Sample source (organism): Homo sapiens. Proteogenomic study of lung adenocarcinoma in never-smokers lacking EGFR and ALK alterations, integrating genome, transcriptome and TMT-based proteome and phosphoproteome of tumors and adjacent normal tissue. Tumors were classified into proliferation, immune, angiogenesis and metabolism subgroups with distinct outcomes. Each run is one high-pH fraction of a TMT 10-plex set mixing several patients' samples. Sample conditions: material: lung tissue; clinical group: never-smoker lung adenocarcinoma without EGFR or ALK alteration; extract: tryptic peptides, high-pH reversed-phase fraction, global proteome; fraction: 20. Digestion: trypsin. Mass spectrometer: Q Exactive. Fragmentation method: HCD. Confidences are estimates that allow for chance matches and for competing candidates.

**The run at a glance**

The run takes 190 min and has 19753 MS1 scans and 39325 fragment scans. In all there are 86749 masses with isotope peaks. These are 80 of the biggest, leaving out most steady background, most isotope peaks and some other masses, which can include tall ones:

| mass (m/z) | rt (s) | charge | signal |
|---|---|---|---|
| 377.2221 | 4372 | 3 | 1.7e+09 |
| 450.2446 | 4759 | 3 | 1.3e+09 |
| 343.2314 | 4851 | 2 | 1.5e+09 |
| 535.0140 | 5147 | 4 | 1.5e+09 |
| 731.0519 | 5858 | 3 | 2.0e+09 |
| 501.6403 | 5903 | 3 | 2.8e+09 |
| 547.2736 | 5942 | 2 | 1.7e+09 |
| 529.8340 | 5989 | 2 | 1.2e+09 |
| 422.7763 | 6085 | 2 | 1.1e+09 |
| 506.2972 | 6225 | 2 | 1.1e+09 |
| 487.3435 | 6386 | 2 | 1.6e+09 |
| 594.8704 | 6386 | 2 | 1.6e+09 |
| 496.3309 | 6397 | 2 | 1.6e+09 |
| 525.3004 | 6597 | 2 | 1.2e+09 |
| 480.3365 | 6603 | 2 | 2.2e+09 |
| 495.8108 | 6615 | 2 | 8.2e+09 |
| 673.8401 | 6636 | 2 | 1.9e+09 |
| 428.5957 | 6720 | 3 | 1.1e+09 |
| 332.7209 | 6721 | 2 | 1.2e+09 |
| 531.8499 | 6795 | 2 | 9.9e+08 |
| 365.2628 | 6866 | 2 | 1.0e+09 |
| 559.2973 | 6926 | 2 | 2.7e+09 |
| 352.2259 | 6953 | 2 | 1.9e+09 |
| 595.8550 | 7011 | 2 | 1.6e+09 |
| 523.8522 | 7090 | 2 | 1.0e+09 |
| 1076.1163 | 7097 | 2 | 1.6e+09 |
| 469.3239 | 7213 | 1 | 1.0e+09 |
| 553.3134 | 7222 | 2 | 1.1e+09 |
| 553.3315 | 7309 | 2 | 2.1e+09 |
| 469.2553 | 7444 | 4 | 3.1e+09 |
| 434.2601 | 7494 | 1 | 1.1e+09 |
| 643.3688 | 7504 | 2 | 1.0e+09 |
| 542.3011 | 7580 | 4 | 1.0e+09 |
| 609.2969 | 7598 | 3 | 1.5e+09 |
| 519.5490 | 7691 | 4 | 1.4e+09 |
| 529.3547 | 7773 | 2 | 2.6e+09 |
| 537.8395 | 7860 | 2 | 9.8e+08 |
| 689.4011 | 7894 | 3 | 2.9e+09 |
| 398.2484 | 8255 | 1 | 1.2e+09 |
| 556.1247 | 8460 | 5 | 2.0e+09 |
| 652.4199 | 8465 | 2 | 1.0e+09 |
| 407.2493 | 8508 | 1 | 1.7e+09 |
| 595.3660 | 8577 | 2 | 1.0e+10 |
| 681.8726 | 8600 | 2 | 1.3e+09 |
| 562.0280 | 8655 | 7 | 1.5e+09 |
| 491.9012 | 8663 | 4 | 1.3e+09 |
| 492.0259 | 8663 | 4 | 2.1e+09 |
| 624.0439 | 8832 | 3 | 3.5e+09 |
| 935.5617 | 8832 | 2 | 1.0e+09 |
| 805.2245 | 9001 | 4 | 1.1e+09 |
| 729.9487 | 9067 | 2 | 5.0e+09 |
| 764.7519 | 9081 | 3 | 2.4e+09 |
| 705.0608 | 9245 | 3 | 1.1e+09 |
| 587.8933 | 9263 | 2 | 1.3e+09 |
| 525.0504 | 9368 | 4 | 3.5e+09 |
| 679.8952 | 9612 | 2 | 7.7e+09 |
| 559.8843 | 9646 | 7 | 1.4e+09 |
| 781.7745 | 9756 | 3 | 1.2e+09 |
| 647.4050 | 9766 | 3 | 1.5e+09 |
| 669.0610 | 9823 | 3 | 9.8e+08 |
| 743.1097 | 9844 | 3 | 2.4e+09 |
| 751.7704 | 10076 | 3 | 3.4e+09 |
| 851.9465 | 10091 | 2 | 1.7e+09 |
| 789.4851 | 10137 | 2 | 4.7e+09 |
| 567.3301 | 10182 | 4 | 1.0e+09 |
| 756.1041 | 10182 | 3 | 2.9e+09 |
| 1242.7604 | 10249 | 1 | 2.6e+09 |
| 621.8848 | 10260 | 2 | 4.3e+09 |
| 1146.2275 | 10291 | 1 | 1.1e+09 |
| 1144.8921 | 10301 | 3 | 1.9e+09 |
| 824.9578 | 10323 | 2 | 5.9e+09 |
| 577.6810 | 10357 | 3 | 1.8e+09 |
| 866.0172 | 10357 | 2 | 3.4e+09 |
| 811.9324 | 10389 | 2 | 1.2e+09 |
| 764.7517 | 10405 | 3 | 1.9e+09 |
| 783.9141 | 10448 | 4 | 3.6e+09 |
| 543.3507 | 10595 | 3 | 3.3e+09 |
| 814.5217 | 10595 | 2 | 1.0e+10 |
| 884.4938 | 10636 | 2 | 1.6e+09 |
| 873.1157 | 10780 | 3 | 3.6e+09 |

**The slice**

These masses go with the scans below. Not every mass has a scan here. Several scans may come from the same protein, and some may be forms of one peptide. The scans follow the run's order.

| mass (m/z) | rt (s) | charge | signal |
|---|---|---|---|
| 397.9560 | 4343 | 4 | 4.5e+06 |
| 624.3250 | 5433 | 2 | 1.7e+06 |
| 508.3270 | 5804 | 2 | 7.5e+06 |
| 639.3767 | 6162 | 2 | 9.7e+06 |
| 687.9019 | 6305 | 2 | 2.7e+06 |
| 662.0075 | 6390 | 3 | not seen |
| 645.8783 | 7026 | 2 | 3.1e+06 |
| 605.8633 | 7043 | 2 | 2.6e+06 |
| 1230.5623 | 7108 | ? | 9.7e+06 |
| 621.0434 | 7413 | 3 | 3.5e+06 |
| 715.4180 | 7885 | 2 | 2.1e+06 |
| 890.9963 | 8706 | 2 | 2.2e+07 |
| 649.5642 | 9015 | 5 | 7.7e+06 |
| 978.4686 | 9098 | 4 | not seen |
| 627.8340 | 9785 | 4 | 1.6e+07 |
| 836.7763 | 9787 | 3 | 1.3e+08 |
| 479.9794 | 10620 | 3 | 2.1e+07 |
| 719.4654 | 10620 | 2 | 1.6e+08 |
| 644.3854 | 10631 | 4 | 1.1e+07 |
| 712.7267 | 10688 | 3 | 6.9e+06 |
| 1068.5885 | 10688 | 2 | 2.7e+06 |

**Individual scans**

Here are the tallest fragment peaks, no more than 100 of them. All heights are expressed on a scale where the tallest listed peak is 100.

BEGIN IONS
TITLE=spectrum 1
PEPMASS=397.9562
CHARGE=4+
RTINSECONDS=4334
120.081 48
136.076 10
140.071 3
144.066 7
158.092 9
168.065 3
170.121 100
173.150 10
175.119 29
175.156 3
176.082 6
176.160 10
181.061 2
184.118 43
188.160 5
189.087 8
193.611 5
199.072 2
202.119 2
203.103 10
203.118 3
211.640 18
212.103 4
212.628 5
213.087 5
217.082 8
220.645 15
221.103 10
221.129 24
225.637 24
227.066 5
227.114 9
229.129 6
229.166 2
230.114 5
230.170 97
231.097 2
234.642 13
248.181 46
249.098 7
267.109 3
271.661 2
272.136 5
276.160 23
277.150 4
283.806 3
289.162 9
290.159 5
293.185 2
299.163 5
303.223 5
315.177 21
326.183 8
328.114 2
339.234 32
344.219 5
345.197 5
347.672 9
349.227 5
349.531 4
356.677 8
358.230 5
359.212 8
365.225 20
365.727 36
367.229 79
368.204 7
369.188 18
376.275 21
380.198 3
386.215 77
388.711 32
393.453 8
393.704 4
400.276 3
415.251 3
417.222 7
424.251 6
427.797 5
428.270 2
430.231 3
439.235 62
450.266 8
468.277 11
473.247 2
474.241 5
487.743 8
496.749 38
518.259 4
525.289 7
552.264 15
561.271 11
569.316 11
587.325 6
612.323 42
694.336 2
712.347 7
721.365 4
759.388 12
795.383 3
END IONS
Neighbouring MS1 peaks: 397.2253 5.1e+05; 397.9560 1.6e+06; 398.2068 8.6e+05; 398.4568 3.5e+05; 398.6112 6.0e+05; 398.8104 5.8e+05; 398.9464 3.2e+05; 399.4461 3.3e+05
Marked peaks: 120.081 F immonium; 158.092 y1-NH3; 175.119 y1; 184.118 b1²⁺; 189.087 internal-N[Deamidated]T-CO; 193.611 y4²⁺; 199.072 internal-N[Deamidated]T-H2O; 203.103 internal-TE-CO; 212.103 internal-PGG; 213.087 internal-TE-H2O; 217.082 internal-N[Deamidated]T; 225.637 b2-H2O²⁺; 230.170 cleaved tag; 231.097 internal-TE; 234.642 b2²⁺; 271.661 y5²⁺; 272.136 y3-NH3; 289.162 y3; 290.159 b3-H2O²⁺; 299.163 b3²⁺; 315.177 y6²⁺; 339.234 a1; 347.672 b4-H2O²⁺; 356.677 b4²⁺; 367.229 b1; 368.204 y4-H2O; 369.188 y4-NH3; 380.198 y7-NH3²⁺; 386.215 y4; 388.711 y7²⁺; 393.453 parent-H2O⁴⁺; 393.704 parent-H2O⁴⁺+i; 430.231 y8-H2O²⁺; 439.235 y8²⁺; 450.266 b2-H2O; 468.277 b2; 487.743 y9-H2O²⁺; 496.749 y9²⁺; 525.289 y5-NH3; 552.264 y10-H2O²⁺; 561.271 y10²⁺; 612.323 y6-NH3; 694.336 b4-H2O; 712.347 b4; 759.388 y7-NH3; 795.383 b5-H2O
ID: [TMT6plex]-HTEN[Deamidated]TFSRPGGR (near certain, 99%)
Protein: Caldesmon (CALD1, Q05682)

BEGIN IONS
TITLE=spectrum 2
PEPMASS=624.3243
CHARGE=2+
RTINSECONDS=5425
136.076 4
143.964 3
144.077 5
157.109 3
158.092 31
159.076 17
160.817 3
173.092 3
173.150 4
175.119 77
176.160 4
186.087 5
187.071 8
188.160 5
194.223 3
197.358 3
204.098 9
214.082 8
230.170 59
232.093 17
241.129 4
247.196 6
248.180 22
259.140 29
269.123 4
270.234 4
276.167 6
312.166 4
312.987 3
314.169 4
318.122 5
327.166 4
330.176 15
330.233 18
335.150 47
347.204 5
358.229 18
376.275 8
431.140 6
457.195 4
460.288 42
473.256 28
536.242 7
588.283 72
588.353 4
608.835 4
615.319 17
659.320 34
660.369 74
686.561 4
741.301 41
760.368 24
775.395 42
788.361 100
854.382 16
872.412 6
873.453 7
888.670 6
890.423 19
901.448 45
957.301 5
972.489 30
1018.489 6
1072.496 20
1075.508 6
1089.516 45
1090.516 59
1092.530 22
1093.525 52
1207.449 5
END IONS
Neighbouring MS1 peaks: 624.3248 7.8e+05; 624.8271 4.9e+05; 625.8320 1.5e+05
Marked peaks: 157.109 y1-H2O; 158.092 y1-NH3; 159.076 internal-DA-CO; 173.092 internal-AT; 175.119 y1; 187.071 internal-DA; 230.170 cleaved tag; 259.140 y2-NH3; 276.167 y2; 314.169 internal-AEL; 330.176 y3-NH3; 330.233 a1; 347.204 y3; 358.229 b1; 431.140 internal-DDAE; 460.288 y4; 473.256 b2; 588.283 b3; 615.319 parent-H2O²⁺; 659.320 b4; 660.369 y6; 760.368 a5; 775.395 y7; 788.361 b5; 872.412 y8-H2O; 873.453 a6; 890.423 y8; 901.448 b6; 972.489 b7
ID: [TMT6plex]-QDDAELATR (near certain, 99%)
Protein: Catenin beta-1 (CTNNB1, P35222) (or a close relative)

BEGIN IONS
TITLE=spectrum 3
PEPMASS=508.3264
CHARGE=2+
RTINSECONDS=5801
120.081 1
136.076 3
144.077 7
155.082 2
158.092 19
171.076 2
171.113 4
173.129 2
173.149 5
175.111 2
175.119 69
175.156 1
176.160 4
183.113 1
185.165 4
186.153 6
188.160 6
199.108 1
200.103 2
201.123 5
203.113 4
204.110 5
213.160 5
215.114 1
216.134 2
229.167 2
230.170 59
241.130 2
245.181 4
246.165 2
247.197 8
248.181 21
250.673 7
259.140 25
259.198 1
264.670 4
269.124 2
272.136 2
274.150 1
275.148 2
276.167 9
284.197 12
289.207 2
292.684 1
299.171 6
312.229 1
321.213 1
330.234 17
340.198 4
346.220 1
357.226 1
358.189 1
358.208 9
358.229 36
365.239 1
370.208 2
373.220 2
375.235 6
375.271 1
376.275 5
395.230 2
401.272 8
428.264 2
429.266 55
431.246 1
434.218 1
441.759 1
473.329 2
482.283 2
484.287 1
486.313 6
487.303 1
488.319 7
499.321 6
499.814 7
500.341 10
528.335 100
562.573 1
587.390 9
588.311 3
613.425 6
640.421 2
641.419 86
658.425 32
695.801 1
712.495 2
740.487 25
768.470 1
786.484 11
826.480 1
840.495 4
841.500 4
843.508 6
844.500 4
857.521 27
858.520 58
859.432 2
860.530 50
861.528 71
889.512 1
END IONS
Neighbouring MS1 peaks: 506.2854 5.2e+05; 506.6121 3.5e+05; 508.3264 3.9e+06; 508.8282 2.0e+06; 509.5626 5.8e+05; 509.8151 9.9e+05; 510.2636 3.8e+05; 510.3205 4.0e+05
Marked peaks: 158.092 y1-NH3; 171.113 internal-AV; 173.129 internal-VT-CO; 175.119 y1; 183.113 internal-VT-H2O; 185.165 internal-VI-CO; 201.123 internal-VT; 213.160 internal-VI; 230.170 cleaved tag; 259.140 y2-NH3; 276.167 y2; 284.197 internal-AVI; 312.229 internal-VIV; 330.234 a1; 357.226 y3-H2O; 358.208 y3-NH3; 358.229 b1; 375.235 y3; 401.272 a2; 429.266 b2; 488.319 y4; 499.321 parent-H2O²⁺; 499.814 parent-NH3²⁺; 500.341 a3; 528.335 b3; 587.390 y5; 613.425 a4; 640.421 y6-H2O; 641.419 b4; 658.425 y6; 712.495 a5; 740.487 b5
ID: [TMT6plex]-QAVIVTR (near certain, 99%)
Protein: Pro-interleukin-16 (IL16, Q14005)

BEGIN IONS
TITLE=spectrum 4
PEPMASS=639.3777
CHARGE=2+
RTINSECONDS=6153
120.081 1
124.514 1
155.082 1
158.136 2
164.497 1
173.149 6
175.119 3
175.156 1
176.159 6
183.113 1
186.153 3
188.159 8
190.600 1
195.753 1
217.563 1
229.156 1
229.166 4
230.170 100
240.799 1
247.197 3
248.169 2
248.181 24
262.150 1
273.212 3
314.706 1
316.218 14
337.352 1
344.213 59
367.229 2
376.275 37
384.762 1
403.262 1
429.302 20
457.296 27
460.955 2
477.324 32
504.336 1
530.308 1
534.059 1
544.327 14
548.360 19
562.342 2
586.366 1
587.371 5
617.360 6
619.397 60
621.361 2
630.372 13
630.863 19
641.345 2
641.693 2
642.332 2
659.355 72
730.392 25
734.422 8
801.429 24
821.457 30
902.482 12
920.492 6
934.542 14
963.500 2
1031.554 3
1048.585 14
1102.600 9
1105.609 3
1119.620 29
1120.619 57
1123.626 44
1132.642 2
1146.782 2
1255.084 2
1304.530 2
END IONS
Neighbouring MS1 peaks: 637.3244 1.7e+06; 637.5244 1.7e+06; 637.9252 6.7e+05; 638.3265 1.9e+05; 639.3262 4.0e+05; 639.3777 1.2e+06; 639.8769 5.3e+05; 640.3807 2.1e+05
Marked peaks: 230.170 cleaved tag; 316.218 a1; 344.213 b1; 376.275 y1; 429.302 a2; 457.296 b2; 477.324 y2; 544.327 b3; 548.360 y3; 619.397 y4; 630.372 parent-H2O²⁺; 630.863 parent-NH3²⁺; 641.345 b4-H2O; 642.332 b4-NH3; 659.355 b4; 730.392 b5; 734.422 y5; 801.429 b6; 821.457 y6; 902.482 b7; 934.542 y7
ID: [TMT6plex]-NLSDAATK[TMT6plex] (near certain, 99%)
Protein: Catenin beta-1 (CTNNB1, P35222)

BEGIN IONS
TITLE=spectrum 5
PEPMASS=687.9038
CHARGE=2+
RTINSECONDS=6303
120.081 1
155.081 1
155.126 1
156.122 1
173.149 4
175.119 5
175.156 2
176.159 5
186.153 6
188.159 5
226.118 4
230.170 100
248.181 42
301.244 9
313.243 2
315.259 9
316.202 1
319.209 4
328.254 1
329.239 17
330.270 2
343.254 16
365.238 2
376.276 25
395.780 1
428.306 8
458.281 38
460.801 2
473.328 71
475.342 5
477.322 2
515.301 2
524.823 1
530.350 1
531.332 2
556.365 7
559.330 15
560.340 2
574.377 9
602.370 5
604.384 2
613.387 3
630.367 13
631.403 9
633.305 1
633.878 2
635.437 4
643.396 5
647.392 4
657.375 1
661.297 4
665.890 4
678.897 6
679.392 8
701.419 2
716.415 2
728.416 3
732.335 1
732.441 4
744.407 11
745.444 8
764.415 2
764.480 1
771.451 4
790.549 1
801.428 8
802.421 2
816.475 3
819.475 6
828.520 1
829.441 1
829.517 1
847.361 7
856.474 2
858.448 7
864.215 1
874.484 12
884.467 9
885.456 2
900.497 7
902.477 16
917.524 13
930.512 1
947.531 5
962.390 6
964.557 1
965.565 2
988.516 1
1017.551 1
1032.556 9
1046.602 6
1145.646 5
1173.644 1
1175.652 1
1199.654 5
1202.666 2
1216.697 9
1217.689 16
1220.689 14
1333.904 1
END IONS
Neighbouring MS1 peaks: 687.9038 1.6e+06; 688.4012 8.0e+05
Marked peaks: 230.170 cleaved tag; 315.259 a1; 316.202 y4²⁺; 343.254 b1; 376.276 y1; 458.281 b2; 473.328 y2; 531.332 a3; 556.365 y3-H2O; 559.330 b3; 574.377 y3; 602.370 a4; 613.387 y4-H2O; 630.367 b4; 631.403 y4; 678.897 parent-H2O²⁺; 679.392 parent-NH3²⁺; 716.415 a5; 728.416 y5-NH3; 744.407 b5; 745.444 y5; 801.428 b6; 816.475 y6; 874.484 a7; 884.467 b7-H2O; 885.456 b7-NH3; 900.497 y7-NH3; 902.477 b7; 917.524 y7; 1032.556 y8
ID: [TMT6plex]-LDTANGTPK[TMT6plex] (near certain, 99%)
Protein: Pro-interleukin-16 (IL16, Q14005)

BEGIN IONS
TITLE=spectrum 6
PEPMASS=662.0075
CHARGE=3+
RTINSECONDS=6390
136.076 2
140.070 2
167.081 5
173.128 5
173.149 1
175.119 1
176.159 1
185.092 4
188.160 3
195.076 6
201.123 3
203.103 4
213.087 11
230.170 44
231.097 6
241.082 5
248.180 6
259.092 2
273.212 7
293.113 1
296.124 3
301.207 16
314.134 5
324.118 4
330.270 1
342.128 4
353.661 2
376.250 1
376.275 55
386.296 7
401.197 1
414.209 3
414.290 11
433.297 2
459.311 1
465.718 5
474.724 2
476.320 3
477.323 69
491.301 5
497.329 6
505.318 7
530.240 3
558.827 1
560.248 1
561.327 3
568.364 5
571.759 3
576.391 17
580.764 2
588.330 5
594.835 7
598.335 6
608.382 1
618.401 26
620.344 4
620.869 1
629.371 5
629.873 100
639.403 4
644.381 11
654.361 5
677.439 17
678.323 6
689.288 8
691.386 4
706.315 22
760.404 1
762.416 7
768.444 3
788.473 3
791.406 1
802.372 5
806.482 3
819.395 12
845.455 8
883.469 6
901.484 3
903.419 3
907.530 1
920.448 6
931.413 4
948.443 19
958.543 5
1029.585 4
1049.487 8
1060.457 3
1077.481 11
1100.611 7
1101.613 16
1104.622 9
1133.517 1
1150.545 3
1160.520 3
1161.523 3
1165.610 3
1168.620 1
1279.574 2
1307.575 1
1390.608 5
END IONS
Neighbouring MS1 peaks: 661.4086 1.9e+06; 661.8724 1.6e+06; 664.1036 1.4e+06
Marked peaks: 136.076 Y immonium; 230.170 cleaved tag; 241.082 b2-NH3; 353.661 b5²⁺; 376.275 y1; 401.197 b6-H2O²⁺; 414.209 b3; 459.311 y2-H2O; 465.718 b7-H2O²⁺; 474.724 b7²⁺; 477.323 y2; 530.240 b8-H2O²⁺; 560.248 b4-NH3; 576.391 y3; 580.764 b9-H2O²⁺; 677.439 y4; 678.323 a5; 689.288 b5-NH3; 706.315 b5; 788.473 y5-H2O; 791.406 a6; 802.372 b6-NH3; 806.482 y5; 819.395 b6; 907.530 y6; 920.448 a7; 931.413 b7-NH3; 948.443 b7; 1049.487 a8; 1060.457 b8-NH3; 1077.481 b8; 1160.520 b9-H2O; 1161.523 b9-H2O+i; 1165.610 y8; 1279.574 a10; 1307.575 b10; 1390.608 b11-H2O
ID: QERYEIEETETVTK[TMT6plex] (near certain, 99%)
Protein: Caldesmon (CALD1, Q05682)

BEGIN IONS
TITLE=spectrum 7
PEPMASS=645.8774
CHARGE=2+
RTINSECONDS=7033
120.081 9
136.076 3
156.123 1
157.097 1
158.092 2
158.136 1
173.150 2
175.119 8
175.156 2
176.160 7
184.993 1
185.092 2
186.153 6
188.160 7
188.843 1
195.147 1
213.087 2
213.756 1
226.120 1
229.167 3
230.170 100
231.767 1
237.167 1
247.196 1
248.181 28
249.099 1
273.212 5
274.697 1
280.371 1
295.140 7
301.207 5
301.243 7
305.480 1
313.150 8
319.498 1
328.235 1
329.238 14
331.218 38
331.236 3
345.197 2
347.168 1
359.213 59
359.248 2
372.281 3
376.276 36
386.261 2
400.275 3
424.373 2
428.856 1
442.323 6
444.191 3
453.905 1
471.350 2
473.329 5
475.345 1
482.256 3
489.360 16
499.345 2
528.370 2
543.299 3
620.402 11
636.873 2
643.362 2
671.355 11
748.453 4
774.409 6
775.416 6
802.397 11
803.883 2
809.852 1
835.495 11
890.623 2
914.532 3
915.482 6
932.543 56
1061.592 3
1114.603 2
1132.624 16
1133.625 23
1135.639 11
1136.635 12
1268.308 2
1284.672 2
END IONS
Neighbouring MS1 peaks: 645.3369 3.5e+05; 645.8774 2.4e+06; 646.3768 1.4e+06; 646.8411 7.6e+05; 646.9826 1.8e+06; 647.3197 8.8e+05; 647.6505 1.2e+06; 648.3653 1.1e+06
Marked peaks: 157.097 internal-PS-CO; 185.092 internal-PS; 230.170 cleaved tag; 295.140 internal-PSQ-H2O; 313.150 internal-PSQ; 331.218 a1; 359.213 b1; 359.248 y1-NH3; 376.276 y1; 444.191 internal-PSQM; 471.350 y2-H2O; 489.360 y2; 543.299 b3; 620.402 y3; 636.873 parent-H2O²⁺; 643.362 a4; 671.355 b4; 748.453 y4; 802.397 b5; 835.495 y5; 914.532 y6-H2O; 915.482 b6; 932.543 y6
ID: [TMT6plex]-EPSQMLK[TMT6plex] (near certain, 99%)
Protein: Catenin beta-1 (CTNNB1, P35222)

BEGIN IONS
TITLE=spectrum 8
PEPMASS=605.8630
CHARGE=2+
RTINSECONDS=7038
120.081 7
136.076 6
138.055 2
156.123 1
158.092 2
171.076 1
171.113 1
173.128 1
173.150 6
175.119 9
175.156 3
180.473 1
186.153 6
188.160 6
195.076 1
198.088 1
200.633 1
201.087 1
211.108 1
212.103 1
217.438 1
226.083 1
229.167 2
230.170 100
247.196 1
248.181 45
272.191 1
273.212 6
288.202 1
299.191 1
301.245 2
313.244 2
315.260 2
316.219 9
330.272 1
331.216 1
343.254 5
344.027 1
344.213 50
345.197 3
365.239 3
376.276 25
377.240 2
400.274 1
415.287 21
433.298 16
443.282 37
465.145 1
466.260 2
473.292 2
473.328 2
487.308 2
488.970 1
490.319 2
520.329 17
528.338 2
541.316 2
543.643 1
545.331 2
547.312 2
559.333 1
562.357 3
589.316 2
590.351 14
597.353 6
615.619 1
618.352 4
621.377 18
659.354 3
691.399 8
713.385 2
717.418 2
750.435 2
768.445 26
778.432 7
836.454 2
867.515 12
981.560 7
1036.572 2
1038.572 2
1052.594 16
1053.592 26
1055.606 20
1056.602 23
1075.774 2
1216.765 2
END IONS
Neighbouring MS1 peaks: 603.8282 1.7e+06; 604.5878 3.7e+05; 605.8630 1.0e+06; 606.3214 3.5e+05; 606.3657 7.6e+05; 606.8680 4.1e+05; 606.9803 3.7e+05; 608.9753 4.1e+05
Marked peaks: 120.081 F immonium; 230.170 cleaved tag; 316.219 a1; 344.213 b1; 376.276 y1; 415.287 a2; 433.298 y2; 443.282 b2; 520.329 y3; 562.357 a3; 590.351 b3; 597.353 parent-NH3²⁺; 621.377 y4; 691.399 b4; 750.435 y5-H2O; 768.445 y5; 778.432 b5; 867.515 y6
ID: [TMT6plex]-NVFTSGK[TMT6plex] (near certain, 99%)
Protein: E3 ubiquitin-protein ligase TRIM4 (TRIM4, Q9C037)

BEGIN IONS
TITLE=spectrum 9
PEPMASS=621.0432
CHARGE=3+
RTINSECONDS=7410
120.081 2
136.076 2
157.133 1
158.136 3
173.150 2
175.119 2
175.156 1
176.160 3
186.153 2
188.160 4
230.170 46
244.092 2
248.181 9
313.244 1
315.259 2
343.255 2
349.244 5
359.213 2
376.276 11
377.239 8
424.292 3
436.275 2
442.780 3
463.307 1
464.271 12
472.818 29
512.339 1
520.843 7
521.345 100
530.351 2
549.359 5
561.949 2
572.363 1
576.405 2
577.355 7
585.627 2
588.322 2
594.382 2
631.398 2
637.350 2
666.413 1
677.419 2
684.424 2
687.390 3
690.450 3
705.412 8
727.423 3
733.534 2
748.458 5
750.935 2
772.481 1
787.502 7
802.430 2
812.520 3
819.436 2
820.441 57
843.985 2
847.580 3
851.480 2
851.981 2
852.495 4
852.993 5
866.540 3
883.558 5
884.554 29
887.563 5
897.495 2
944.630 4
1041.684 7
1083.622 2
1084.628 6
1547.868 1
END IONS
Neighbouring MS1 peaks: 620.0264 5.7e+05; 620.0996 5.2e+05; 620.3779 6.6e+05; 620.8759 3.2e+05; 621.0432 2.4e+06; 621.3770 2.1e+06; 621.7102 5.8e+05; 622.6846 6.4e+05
Marked peaks: 120.081 F immonium; 230.170 cleaved tag; 244.092 internal-QD; 349.244 a1; 376.276 y1; 377.239 b1; 424.292 y3²⁺; 436.275 a2; 464.271 b2; 472.818 y4²⁺; 521.345 y5²⁺; 549.359 a3; 577.355 b3; 666.413 internal-PPNK[TMT6plex]; 677.419 a4; 705.412 b4; 733.534 y2; 802.430 b5-H2O; 820.441 b5; 847.580 y3; 944.630 y4; 1041.684 y5
ID: [TMT6plex]-FSLQDPPNK[TMT6plex]K[TMT6plex] (near certain, 99%)
Protein: UDP-glucose 6-dehydrogenase (UGDH, O60701)

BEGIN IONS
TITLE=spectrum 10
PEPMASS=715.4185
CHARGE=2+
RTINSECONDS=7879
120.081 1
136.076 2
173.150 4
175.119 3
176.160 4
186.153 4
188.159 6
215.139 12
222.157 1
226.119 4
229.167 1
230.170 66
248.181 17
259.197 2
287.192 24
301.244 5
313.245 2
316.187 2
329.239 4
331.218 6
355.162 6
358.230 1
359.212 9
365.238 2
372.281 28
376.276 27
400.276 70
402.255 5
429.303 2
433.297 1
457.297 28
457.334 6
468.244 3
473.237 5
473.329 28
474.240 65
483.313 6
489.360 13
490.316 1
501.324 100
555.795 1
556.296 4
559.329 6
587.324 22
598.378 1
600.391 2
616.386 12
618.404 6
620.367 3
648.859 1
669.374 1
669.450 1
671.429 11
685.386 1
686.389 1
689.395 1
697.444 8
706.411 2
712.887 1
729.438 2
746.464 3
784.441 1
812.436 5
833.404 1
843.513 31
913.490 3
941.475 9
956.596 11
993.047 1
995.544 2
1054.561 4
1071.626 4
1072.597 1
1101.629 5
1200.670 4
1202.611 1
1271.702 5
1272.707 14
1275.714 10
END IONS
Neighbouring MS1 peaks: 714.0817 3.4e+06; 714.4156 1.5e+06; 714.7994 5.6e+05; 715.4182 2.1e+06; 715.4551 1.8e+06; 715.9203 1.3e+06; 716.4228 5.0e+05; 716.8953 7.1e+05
Marked peaks: 230.170 cleaved tag; 331.218 a1; 355.162 internal-PQE; 359.212 b1; 376.276 y1; 468.244 internal-LPQE; 474.240 b2; 489.360 y2; 559.329 a3; 587.324 b3; 600.391 y3-H2O; 618.404 y3; 706.411 parent-H2O²⁺; 729.438 y4-NH3; 746.464 y4; 784.441 a5; 812.436 b5; 843.513 y5; 941.475 b6; 956.596 y6; 1054.561 b7; 1071.626 y7
ID: [TMT6plex]-EDLPQELK[TMT6plex] (near certain, 99%)
Protein: Tyrosine-protein kinase Fer (FER, P16591)

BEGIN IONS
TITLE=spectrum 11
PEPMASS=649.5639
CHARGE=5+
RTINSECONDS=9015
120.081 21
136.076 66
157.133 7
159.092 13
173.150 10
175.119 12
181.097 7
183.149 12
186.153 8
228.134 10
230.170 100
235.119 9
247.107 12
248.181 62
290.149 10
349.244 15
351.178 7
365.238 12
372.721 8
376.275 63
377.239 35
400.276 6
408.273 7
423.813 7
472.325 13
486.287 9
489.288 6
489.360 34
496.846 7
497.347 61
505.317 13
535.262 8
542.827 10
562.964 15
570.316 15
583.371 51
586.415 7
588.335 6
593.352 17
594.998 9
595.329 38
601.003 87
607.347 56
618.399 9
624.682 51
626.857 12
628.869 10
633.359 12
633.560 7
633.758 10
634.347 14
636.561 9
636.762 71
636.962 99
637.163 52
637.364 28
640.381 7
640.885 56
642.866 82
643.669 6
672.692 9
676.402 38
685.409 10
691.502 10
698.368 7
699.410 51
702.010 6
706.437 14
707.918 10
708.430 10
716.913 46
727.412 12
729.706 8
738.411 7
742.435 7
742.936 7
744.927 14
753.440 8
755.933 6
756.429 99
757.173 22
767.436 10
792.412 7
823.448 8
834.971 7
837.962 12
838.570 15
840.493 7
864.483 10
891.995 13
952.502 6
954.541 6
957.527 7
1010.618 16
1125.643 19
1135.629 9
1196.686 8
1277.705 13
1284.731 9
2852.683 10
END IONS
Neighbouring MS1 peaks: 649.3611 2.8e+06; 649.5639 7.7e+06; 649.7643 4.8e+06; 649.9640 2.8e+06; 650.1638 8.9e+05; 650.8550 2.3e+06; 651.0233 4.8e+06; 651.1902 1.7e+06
Marked peaks: 120.081 F immonium; 136.076 Y immonium; 228.134 internal-LN; 230.170 cleaved tag; 349.244 a1; 372.721 b4²⁺; 376.275 y1; 377.239 b1; 423.813 y3²⁺; 486.287 b6²⁺; 489.360 y2; 497.347 y4²⁺; 542.827 b7²⁺; 583.371 y6²⁺; 588.335 b3; 595.329 internal-PNRLN; 607.347 b8²⁺; 634.347 b9-NH3²⁺; 636.762 parent-CH4SO⁵⁺; 636.962 parent-CH4SO⁵⁺+i; 637.163 parent-CH4SO⁵⁺+2i; 637.364 parent-CH4SO⁵⁺+3i; 640.885 y7²⁺; 642.866 b9²⁺; 676.402 y8²⁺; 699.410 b10²⁺; 727.412 b4-NH3; 756.429 b11²⁺; 837.962 b12²⁺; 840.493 b5-NH3; 954.541 b6-NH3; 1284.731 b9
ID: [TMT6plex]-FPNRLNLEAINYM[Oxidation]AADGDFK[TMT6plex]IK[TMT6plex] (near certain, 99%)
Protein: Galectin-1 (LGALS1, P09382)

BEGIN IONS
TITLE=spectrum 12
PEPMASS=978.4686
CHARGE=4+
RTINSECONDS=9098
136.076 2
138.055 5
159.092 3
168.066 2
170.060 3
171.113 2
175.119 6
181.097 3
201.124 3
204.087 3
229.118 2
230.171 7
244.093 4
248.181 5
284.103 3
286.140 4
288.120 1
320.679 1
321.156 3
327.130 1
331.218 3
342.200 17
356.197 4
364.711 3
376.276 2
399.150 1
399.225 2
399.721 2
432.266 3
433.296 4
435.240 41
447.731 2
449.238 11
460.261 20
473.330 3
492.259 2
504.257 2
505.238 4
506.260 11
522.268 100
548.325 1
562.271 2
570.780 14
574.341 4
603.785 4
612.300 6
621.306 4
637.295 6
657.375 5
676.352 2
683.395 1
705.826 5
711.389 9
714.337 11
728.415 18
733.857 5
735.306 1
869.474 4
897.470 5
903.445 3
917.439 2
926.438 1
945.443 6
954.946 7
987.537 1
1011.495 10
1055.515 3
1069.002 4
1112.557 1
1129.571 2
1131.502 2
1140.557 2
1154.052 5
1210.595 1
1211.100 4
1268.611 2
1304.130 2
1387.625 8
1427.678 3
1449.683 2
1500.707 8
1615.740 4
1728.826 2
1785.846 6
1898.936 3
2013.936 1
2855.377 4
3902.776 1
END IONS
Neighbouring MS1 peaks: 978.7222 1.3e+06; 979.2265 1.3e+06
Marked peaks: 136.076 Y immonium; 159.092 W immonium; 175.119 y1; 230.171 cleaved tag; 286.140 internal-DLG; 288.120 internal-TAD; 321.156 y2-NH3; 331.218 b1; 342.200 internal-LDI; 399.225 internal-DLGL; 432.266 a2; 460.261 b2; 504.257 y4-H2O; 505.238 y4-NH3; 522.268 y4; 637.295 y5; 711.389 b5-CH4SO; 733.857 y12²⁺; 897.470 b6-CH4SO; 917.439 y16-H2O²⁺; 926.438 y16²⁺; 954.946 y17²⁺; 1011.495 y18²⁺; 1069.002 y19²⁺; 1140.557 b8-CH4SO; 1154.052 y21²⁺; 1210.595 y22²⁺; 1449.683 y12-NH3
ID: [TMT6plex]-TEPM[Oxidation]AWNETADLGLDIGAQGEPLGYRQDDPSYR (very likely, 90%)
Protein: Catenin beta-1 (CTNNB1, P35222)

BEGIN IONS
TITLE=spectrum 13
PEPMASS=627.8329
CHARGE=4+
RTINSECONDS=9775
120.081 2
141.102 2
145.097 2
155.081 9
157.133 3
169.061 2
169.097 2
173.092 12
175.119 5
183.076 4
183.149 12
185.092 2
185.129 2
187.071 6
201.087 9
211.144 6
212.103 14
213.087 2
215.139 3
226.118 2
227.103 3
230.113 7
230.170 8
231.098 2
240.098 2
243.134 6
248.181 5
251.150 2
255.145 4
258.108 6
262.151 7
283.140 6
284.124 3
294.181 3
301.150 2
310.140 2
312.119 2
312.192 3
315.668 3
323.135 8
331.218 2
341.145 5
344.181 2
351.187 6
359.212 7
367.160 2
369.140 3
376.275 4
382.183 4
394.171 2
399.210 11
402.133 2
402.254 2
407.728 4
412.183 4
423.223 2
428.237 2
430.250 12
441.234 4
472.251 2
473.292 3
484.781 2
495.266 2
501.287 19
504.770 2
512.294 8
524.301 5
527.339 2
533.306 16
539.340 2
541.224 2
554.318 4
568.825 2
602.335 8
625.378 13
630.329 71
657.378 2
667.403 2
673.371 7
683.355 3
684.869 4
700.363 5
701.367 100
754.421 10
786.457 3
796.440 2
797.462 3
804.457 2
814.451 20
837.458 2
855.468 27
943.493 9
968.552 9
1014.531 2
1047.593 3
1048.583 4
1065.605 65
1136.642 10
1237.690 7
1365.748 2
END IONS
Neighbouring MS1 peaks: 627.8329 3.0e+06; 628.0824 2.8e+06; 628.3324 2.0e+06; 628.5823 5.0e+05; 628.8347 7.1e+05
Marked peaks: 141.102 internal-AP-CO; 145.097 internal-AT-CO; 155.081 internal-AT-H2O; 157.133 internal-AI-CO; 169.061 internal-EG-H2O; 169.097 internal-AP; 173.092 internal-AT; 175.119 y1; 183.076 internal-AE-H2O; 183.149 internal-PL-CO; 185.129 internal-AI; 187.071 internal-EG; 201.087 internal-AE; 211.144 internal-PL; 212.103 internal-GAT-H2O; 213.087 internal-TE-H2O; 215.139 internal-LT; 230.113 internal-GAT; 230.170 cleaved tag; 231.098 internal-TE; 240.098 internal-AEG-H2O; 243.134 internal-IE; 251.150 internal-LH; 258.108 internal-AEG; 262.151 y2; 294.181 internal-PLT-H2O; 301.150 internal-GATA; 312.192 internal-PLT; 331.218 a1; 344.181 internal-LTE; 359.212 b1; 382.183 y3-NH3; 399.210 y3; 402.254 a2; 428.237 y7²⁺; 430.250 b2; 441.234 internal-PLTE; 473.292 a3; 484.781 y8²⁺; 495.266 y4-NH3; 501.287 b3; 512.294 y4; 524.301 y9-H2O²⁺; 533.306 y9²⁺; 554.318 internal-PLTEL; 568.825 y10²⁺; 602.335 a4; 625.378 y5; 630.329 b4; 667.403 internal-PLTELL; 673.371 a5; 683.355 b5-H2O; 701.367 b5; 754.421 y6; 786.457 a6; 796.440 b6-H2O; 814.451 b6; 837.458 y7-H2O; 855.468 y7; 943.493 b7; 968.552 y8; 1014.531 b8; 1047.593 y9-H2O; 1048.583 y9-NH3; 1065.605 y9; 1136.642 y10; 1237.690 y11; 1365.748 y13
ID: [TMT6plex]-EAAEAIEAEGATAPLTELLHSR (near certain, 99%)
Protein: Catenin beta-1 (CTNNB1, P35222)

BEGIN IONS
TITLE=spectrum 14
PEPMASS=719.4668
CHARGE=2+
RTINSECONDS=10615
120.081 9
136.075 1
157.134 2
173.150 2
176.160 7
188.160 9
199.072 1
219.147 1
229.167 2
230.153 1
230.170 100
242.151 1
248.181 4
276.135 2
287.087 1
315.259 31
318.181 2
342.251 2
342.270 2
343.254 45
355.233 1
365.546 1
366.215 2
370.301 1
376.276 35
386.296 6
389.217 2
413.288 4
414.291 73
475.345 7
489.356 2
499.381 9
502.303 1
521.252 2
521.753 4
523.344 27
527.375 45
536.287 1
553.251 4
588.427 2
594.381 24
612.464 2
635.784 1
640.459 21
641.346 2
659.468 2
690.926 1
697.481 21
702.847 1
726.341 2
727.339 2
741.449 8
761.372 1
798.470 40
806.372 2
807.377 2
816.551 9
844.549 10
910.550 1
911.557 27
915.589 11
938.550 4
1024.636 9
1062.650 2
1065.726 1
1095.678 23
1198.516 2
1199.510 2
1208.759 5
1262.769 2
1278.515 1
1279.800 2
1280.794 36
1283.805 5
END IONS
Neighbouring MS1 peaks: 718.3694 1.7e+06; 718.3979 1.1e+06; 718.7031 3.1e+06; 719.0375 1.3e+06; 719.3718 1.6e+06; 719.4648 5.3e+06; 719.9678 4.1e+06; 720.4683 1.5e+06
Marked peaks: 120.081 F immonium; 230.170 cleaved tag; 276.135 internal-GFA; 315.259 a1; 318.181 internal-LGF; 343.254 b1; 355.233 internal-AILG; 376.276 y1; 386.296 a2; 389.217 internal-LGFA; 414.291 b2; 499.381 a3; 523.344 y2; 527.375 b3; 594.381 y3; 612.464 a4; 640.459 b4; 697.481 b5; 741.449 y4; 798.470 y5; 816.551 a6; 844.549 b6; 911.557 y6; 915.589 b7; 1024.636 y7; 1062.650 b8; 1095.678 y8
ID: [TMT6plex]-IAILGFAFK[TMT6plex] (near certain, 99%)
Protein: UDP-glucose 6-dehydrogenase (UGDH, O60701)

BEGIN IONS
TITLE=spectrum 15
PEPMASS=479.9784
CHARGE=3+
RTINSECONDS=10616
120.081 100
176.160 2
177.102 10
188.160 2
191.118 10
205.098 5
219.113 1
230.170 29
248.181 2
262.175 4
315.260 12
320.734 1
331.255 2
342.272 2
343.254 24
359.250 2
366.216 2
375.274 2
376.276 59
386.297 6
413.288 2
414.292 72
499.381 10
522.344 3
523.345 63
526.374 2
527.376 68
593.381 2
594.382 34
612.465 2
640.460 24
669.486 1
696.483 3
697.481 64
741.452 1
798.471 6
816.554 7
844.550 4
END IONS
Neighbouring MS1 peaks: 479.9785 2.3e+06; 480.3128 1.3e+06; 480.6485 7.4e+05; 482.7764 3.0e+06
The same neutral mass as scan 14, at another charge and at about the same time. The peaks in common include scan 14's b4, b5, b6, y1, y2, y3, y4 and y5.
Marked peaks: 120.081 F immonium; 177.102 internal-GF-CO; 191.118 internal-FA-CO; 205.098 internal-GF; 219.113 internal-FA; 230.170 cleaved tag; 262.175 y2²⁺; 315.260 a1; 343.254 b1; 359.250 y1-NH3; 376.276 y1; 386.297 a2; 414.292 b2; 499.381 a3; 523.345 y2; 527.376 b3; 594.382 y3; 612.465 a4; 640.460 b4; 669.486 a5; 697.481 b5; 741.452 y4; 798.471 y5; 816.554 a6; 844.550 b6
ID: [TMT6plex]-IAILGFAFK[TMT6plex] (near certain, 99%)
Protein: UDP-glucose 6-dehydrogenase (UGDH, O60701)

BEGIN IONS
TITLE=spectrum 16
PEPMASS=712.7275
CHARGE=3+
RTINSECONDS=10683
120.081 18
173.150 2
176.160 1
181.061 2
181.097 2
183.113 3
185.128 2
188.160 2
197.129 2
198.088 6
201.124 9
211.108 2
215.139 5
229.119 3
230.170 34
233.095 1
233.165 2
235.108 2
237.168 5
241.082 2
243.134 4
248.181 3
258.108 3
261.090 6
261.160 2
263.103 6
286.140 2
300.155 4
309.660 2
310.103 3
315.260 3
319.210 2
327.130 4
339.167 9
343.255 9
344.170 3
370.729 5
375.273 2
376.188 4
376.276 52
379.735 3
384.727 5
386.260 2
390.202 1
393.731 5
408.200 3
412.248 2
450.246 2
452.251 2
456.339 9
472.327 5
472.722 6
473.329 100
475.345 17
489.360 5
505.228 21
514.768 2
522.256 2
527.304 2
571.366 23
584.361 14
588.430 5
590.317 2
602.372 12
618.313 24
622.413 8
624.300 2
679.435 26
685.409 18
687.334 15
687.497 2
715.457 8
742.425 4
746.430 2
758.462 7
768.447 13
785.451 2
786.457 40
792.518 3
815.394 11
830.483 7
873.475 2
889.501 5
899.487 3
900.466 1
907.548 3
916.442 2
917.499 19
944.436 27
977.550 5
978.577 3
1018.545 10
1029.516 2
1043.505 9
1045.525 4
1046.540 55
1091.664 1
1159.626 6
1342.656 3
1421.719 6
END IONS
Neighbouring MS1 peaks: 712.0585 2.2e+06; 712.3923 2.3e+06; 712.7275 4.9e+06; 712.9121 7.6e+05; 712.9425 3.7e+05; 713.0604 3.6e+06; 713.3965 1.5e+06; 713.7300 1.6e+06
Marked peaks: 120.081 F immonium; 201.124 internal-LD-CO; 215.139 internal-EI-CO; 229.119 internal-LD; 230.170 cleaved tag; 233.095 internal-TM; 233.165 internal-IF-CO; 235.108 internal-FD-CO; 237.168 y2²⁺; 243.134 internal-EI; 261.090 internal-ME; 261.160 internal-IF; 263.103 internal-FD; 315.260 a1; 343.255 b1; 376.188 internal-IFD; 376.276 y1; 390.202 internal-EIF; 456.339 b2; 473.329 y2; 505.228 internal-EIFD; 571.366 b3; 584.361 y3-H2O; 602.372 y3; 685.409 b4; 715.457 y4; 758.462 a5; 768.447 b5-H2O; 786.457 b5; 830.483 y5; 889.501 a6; 899.487 b6-H2O; 900.466 b6-NH3; 917.499 b6; 977.550 y6; 1018.545 a7; 1029.516 b7-NH3; 1046.540 b7; 1159.626 b8; 1421.719 b10
ID: [TMT6plex]-LLDNTMEIFDIEPK[TMT6plex] (near certain, 99%)
Protein: FERM, ARHGEF and pleckstrin domain-containing protein 2 (FARP2, O94887)

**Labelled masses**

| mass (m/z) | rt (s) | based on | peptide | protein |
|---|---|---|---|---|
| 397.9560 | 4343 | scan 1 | [TMT6plex]-HTEN[Deamidated]TFSRPGGR | CALD1 |
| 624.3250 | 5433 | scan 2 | [TMT6plex]-QDDAELATR | CTNNB1 (or a close relative) |
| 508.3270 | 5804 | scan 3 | [TMT6plex]-QAVIVTR | IL16 |
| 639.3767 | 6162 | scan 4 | [TMT6plex]-NLSDAATK[TMT6plex] | CTNNB1 |
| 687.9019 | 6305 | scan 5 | [TMT6plex]-LDTANGTPK[TMT6plex] | IL16 |
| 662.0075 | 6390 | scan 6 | QERYEIEETETVTK[TMT6plex] | CALD1 |
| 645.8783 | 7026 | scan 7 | [TMT6plex]-EPSQMLK[TMT6plex] | CTNNB1 |
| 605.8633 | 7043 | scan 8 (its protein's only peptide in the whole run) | [TMT6plex]-NVFTSGK[TMT6plex] | TRIM4 (rests on one peptide) |
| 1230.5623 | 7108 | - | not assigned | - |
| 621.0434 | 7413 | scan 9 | [TMT6plex]-FSLQDPPNK[TMT6plex]K[TMT6plex] | UGDH |
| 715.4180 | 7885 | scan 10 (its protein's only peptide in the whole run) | [TMT6plex]-EDLPQELK[TMT6plex] | FER (rests on one peptide) |
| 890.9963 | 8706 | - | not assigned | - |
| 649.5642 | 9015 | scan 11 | [TMT6plex]-FPNRLNLEAINYM[Oxidation]AADGDFK[TMT6plex]IK[TMT6plex] | LGALS1 |
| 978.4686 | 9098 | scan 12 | [TMT6plex]-TEPM[Oxidation]AWNETADLGLDIGAQGEPLGYRQDDPSYR | CTNNB1 |
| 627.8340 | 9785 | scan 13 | [TMT6plex]-EAAEAIEAEGATAPLTELLHSR | CTNNB1 |
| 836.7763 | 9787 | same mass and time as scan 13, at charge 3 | [TMT6plex]-EAAEAIEAEGATAPLTELLHSR | CTNNB1 |
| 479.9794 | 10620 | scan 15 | [TMT6plex]-IAILGFAFK[TMT6plex] | UGDH |
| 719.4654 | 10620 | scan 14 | [TMT6plex]-IAILGFAFK[TMT6plex] | UGDH |
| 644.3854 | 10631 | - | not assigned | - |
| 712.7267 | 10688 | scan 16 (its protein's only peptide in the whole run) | [TMT6plex]-LLDNTMEIFDIEPK[TMT6plex] | FARP2 (rests on one peptide) |
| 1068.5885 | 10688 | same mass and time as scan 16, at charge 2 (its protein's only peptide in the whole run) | [TMT6plex]-LLDNTMEIFDIEPK[TMT6plex] | FARP2 (rests on one peptide) |

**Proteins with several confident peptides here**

- Scans 1 and 6: 2 peptides of Caldesmon (CALD1, Q05682). These scans cover residues 157-170 and 505-516 of its 793 residues.
- Scans 2, 4, 7, 12 and 13: 5 peptides of Catenin beta-1 (CTNNB1, P35222). These scans cover residues 127-133, 143-151, 387-394, 626-647 and 685-717 of its 781 residues. 1 of the peptides could also come from a close relative.
- Scans 3 and 5: 2 peptides of Pro-interleukin-16 (IL16, Q14005). These scans cover residues 761-769 and 1190-1196 of its 1332 residues.
- Scans 9, 14 and 15: 2 peptides of UDP-glucose 6-dehydrogenase (UGDH, O60701). These scans cover residues 331-339 and 482-491 of its 494 residues.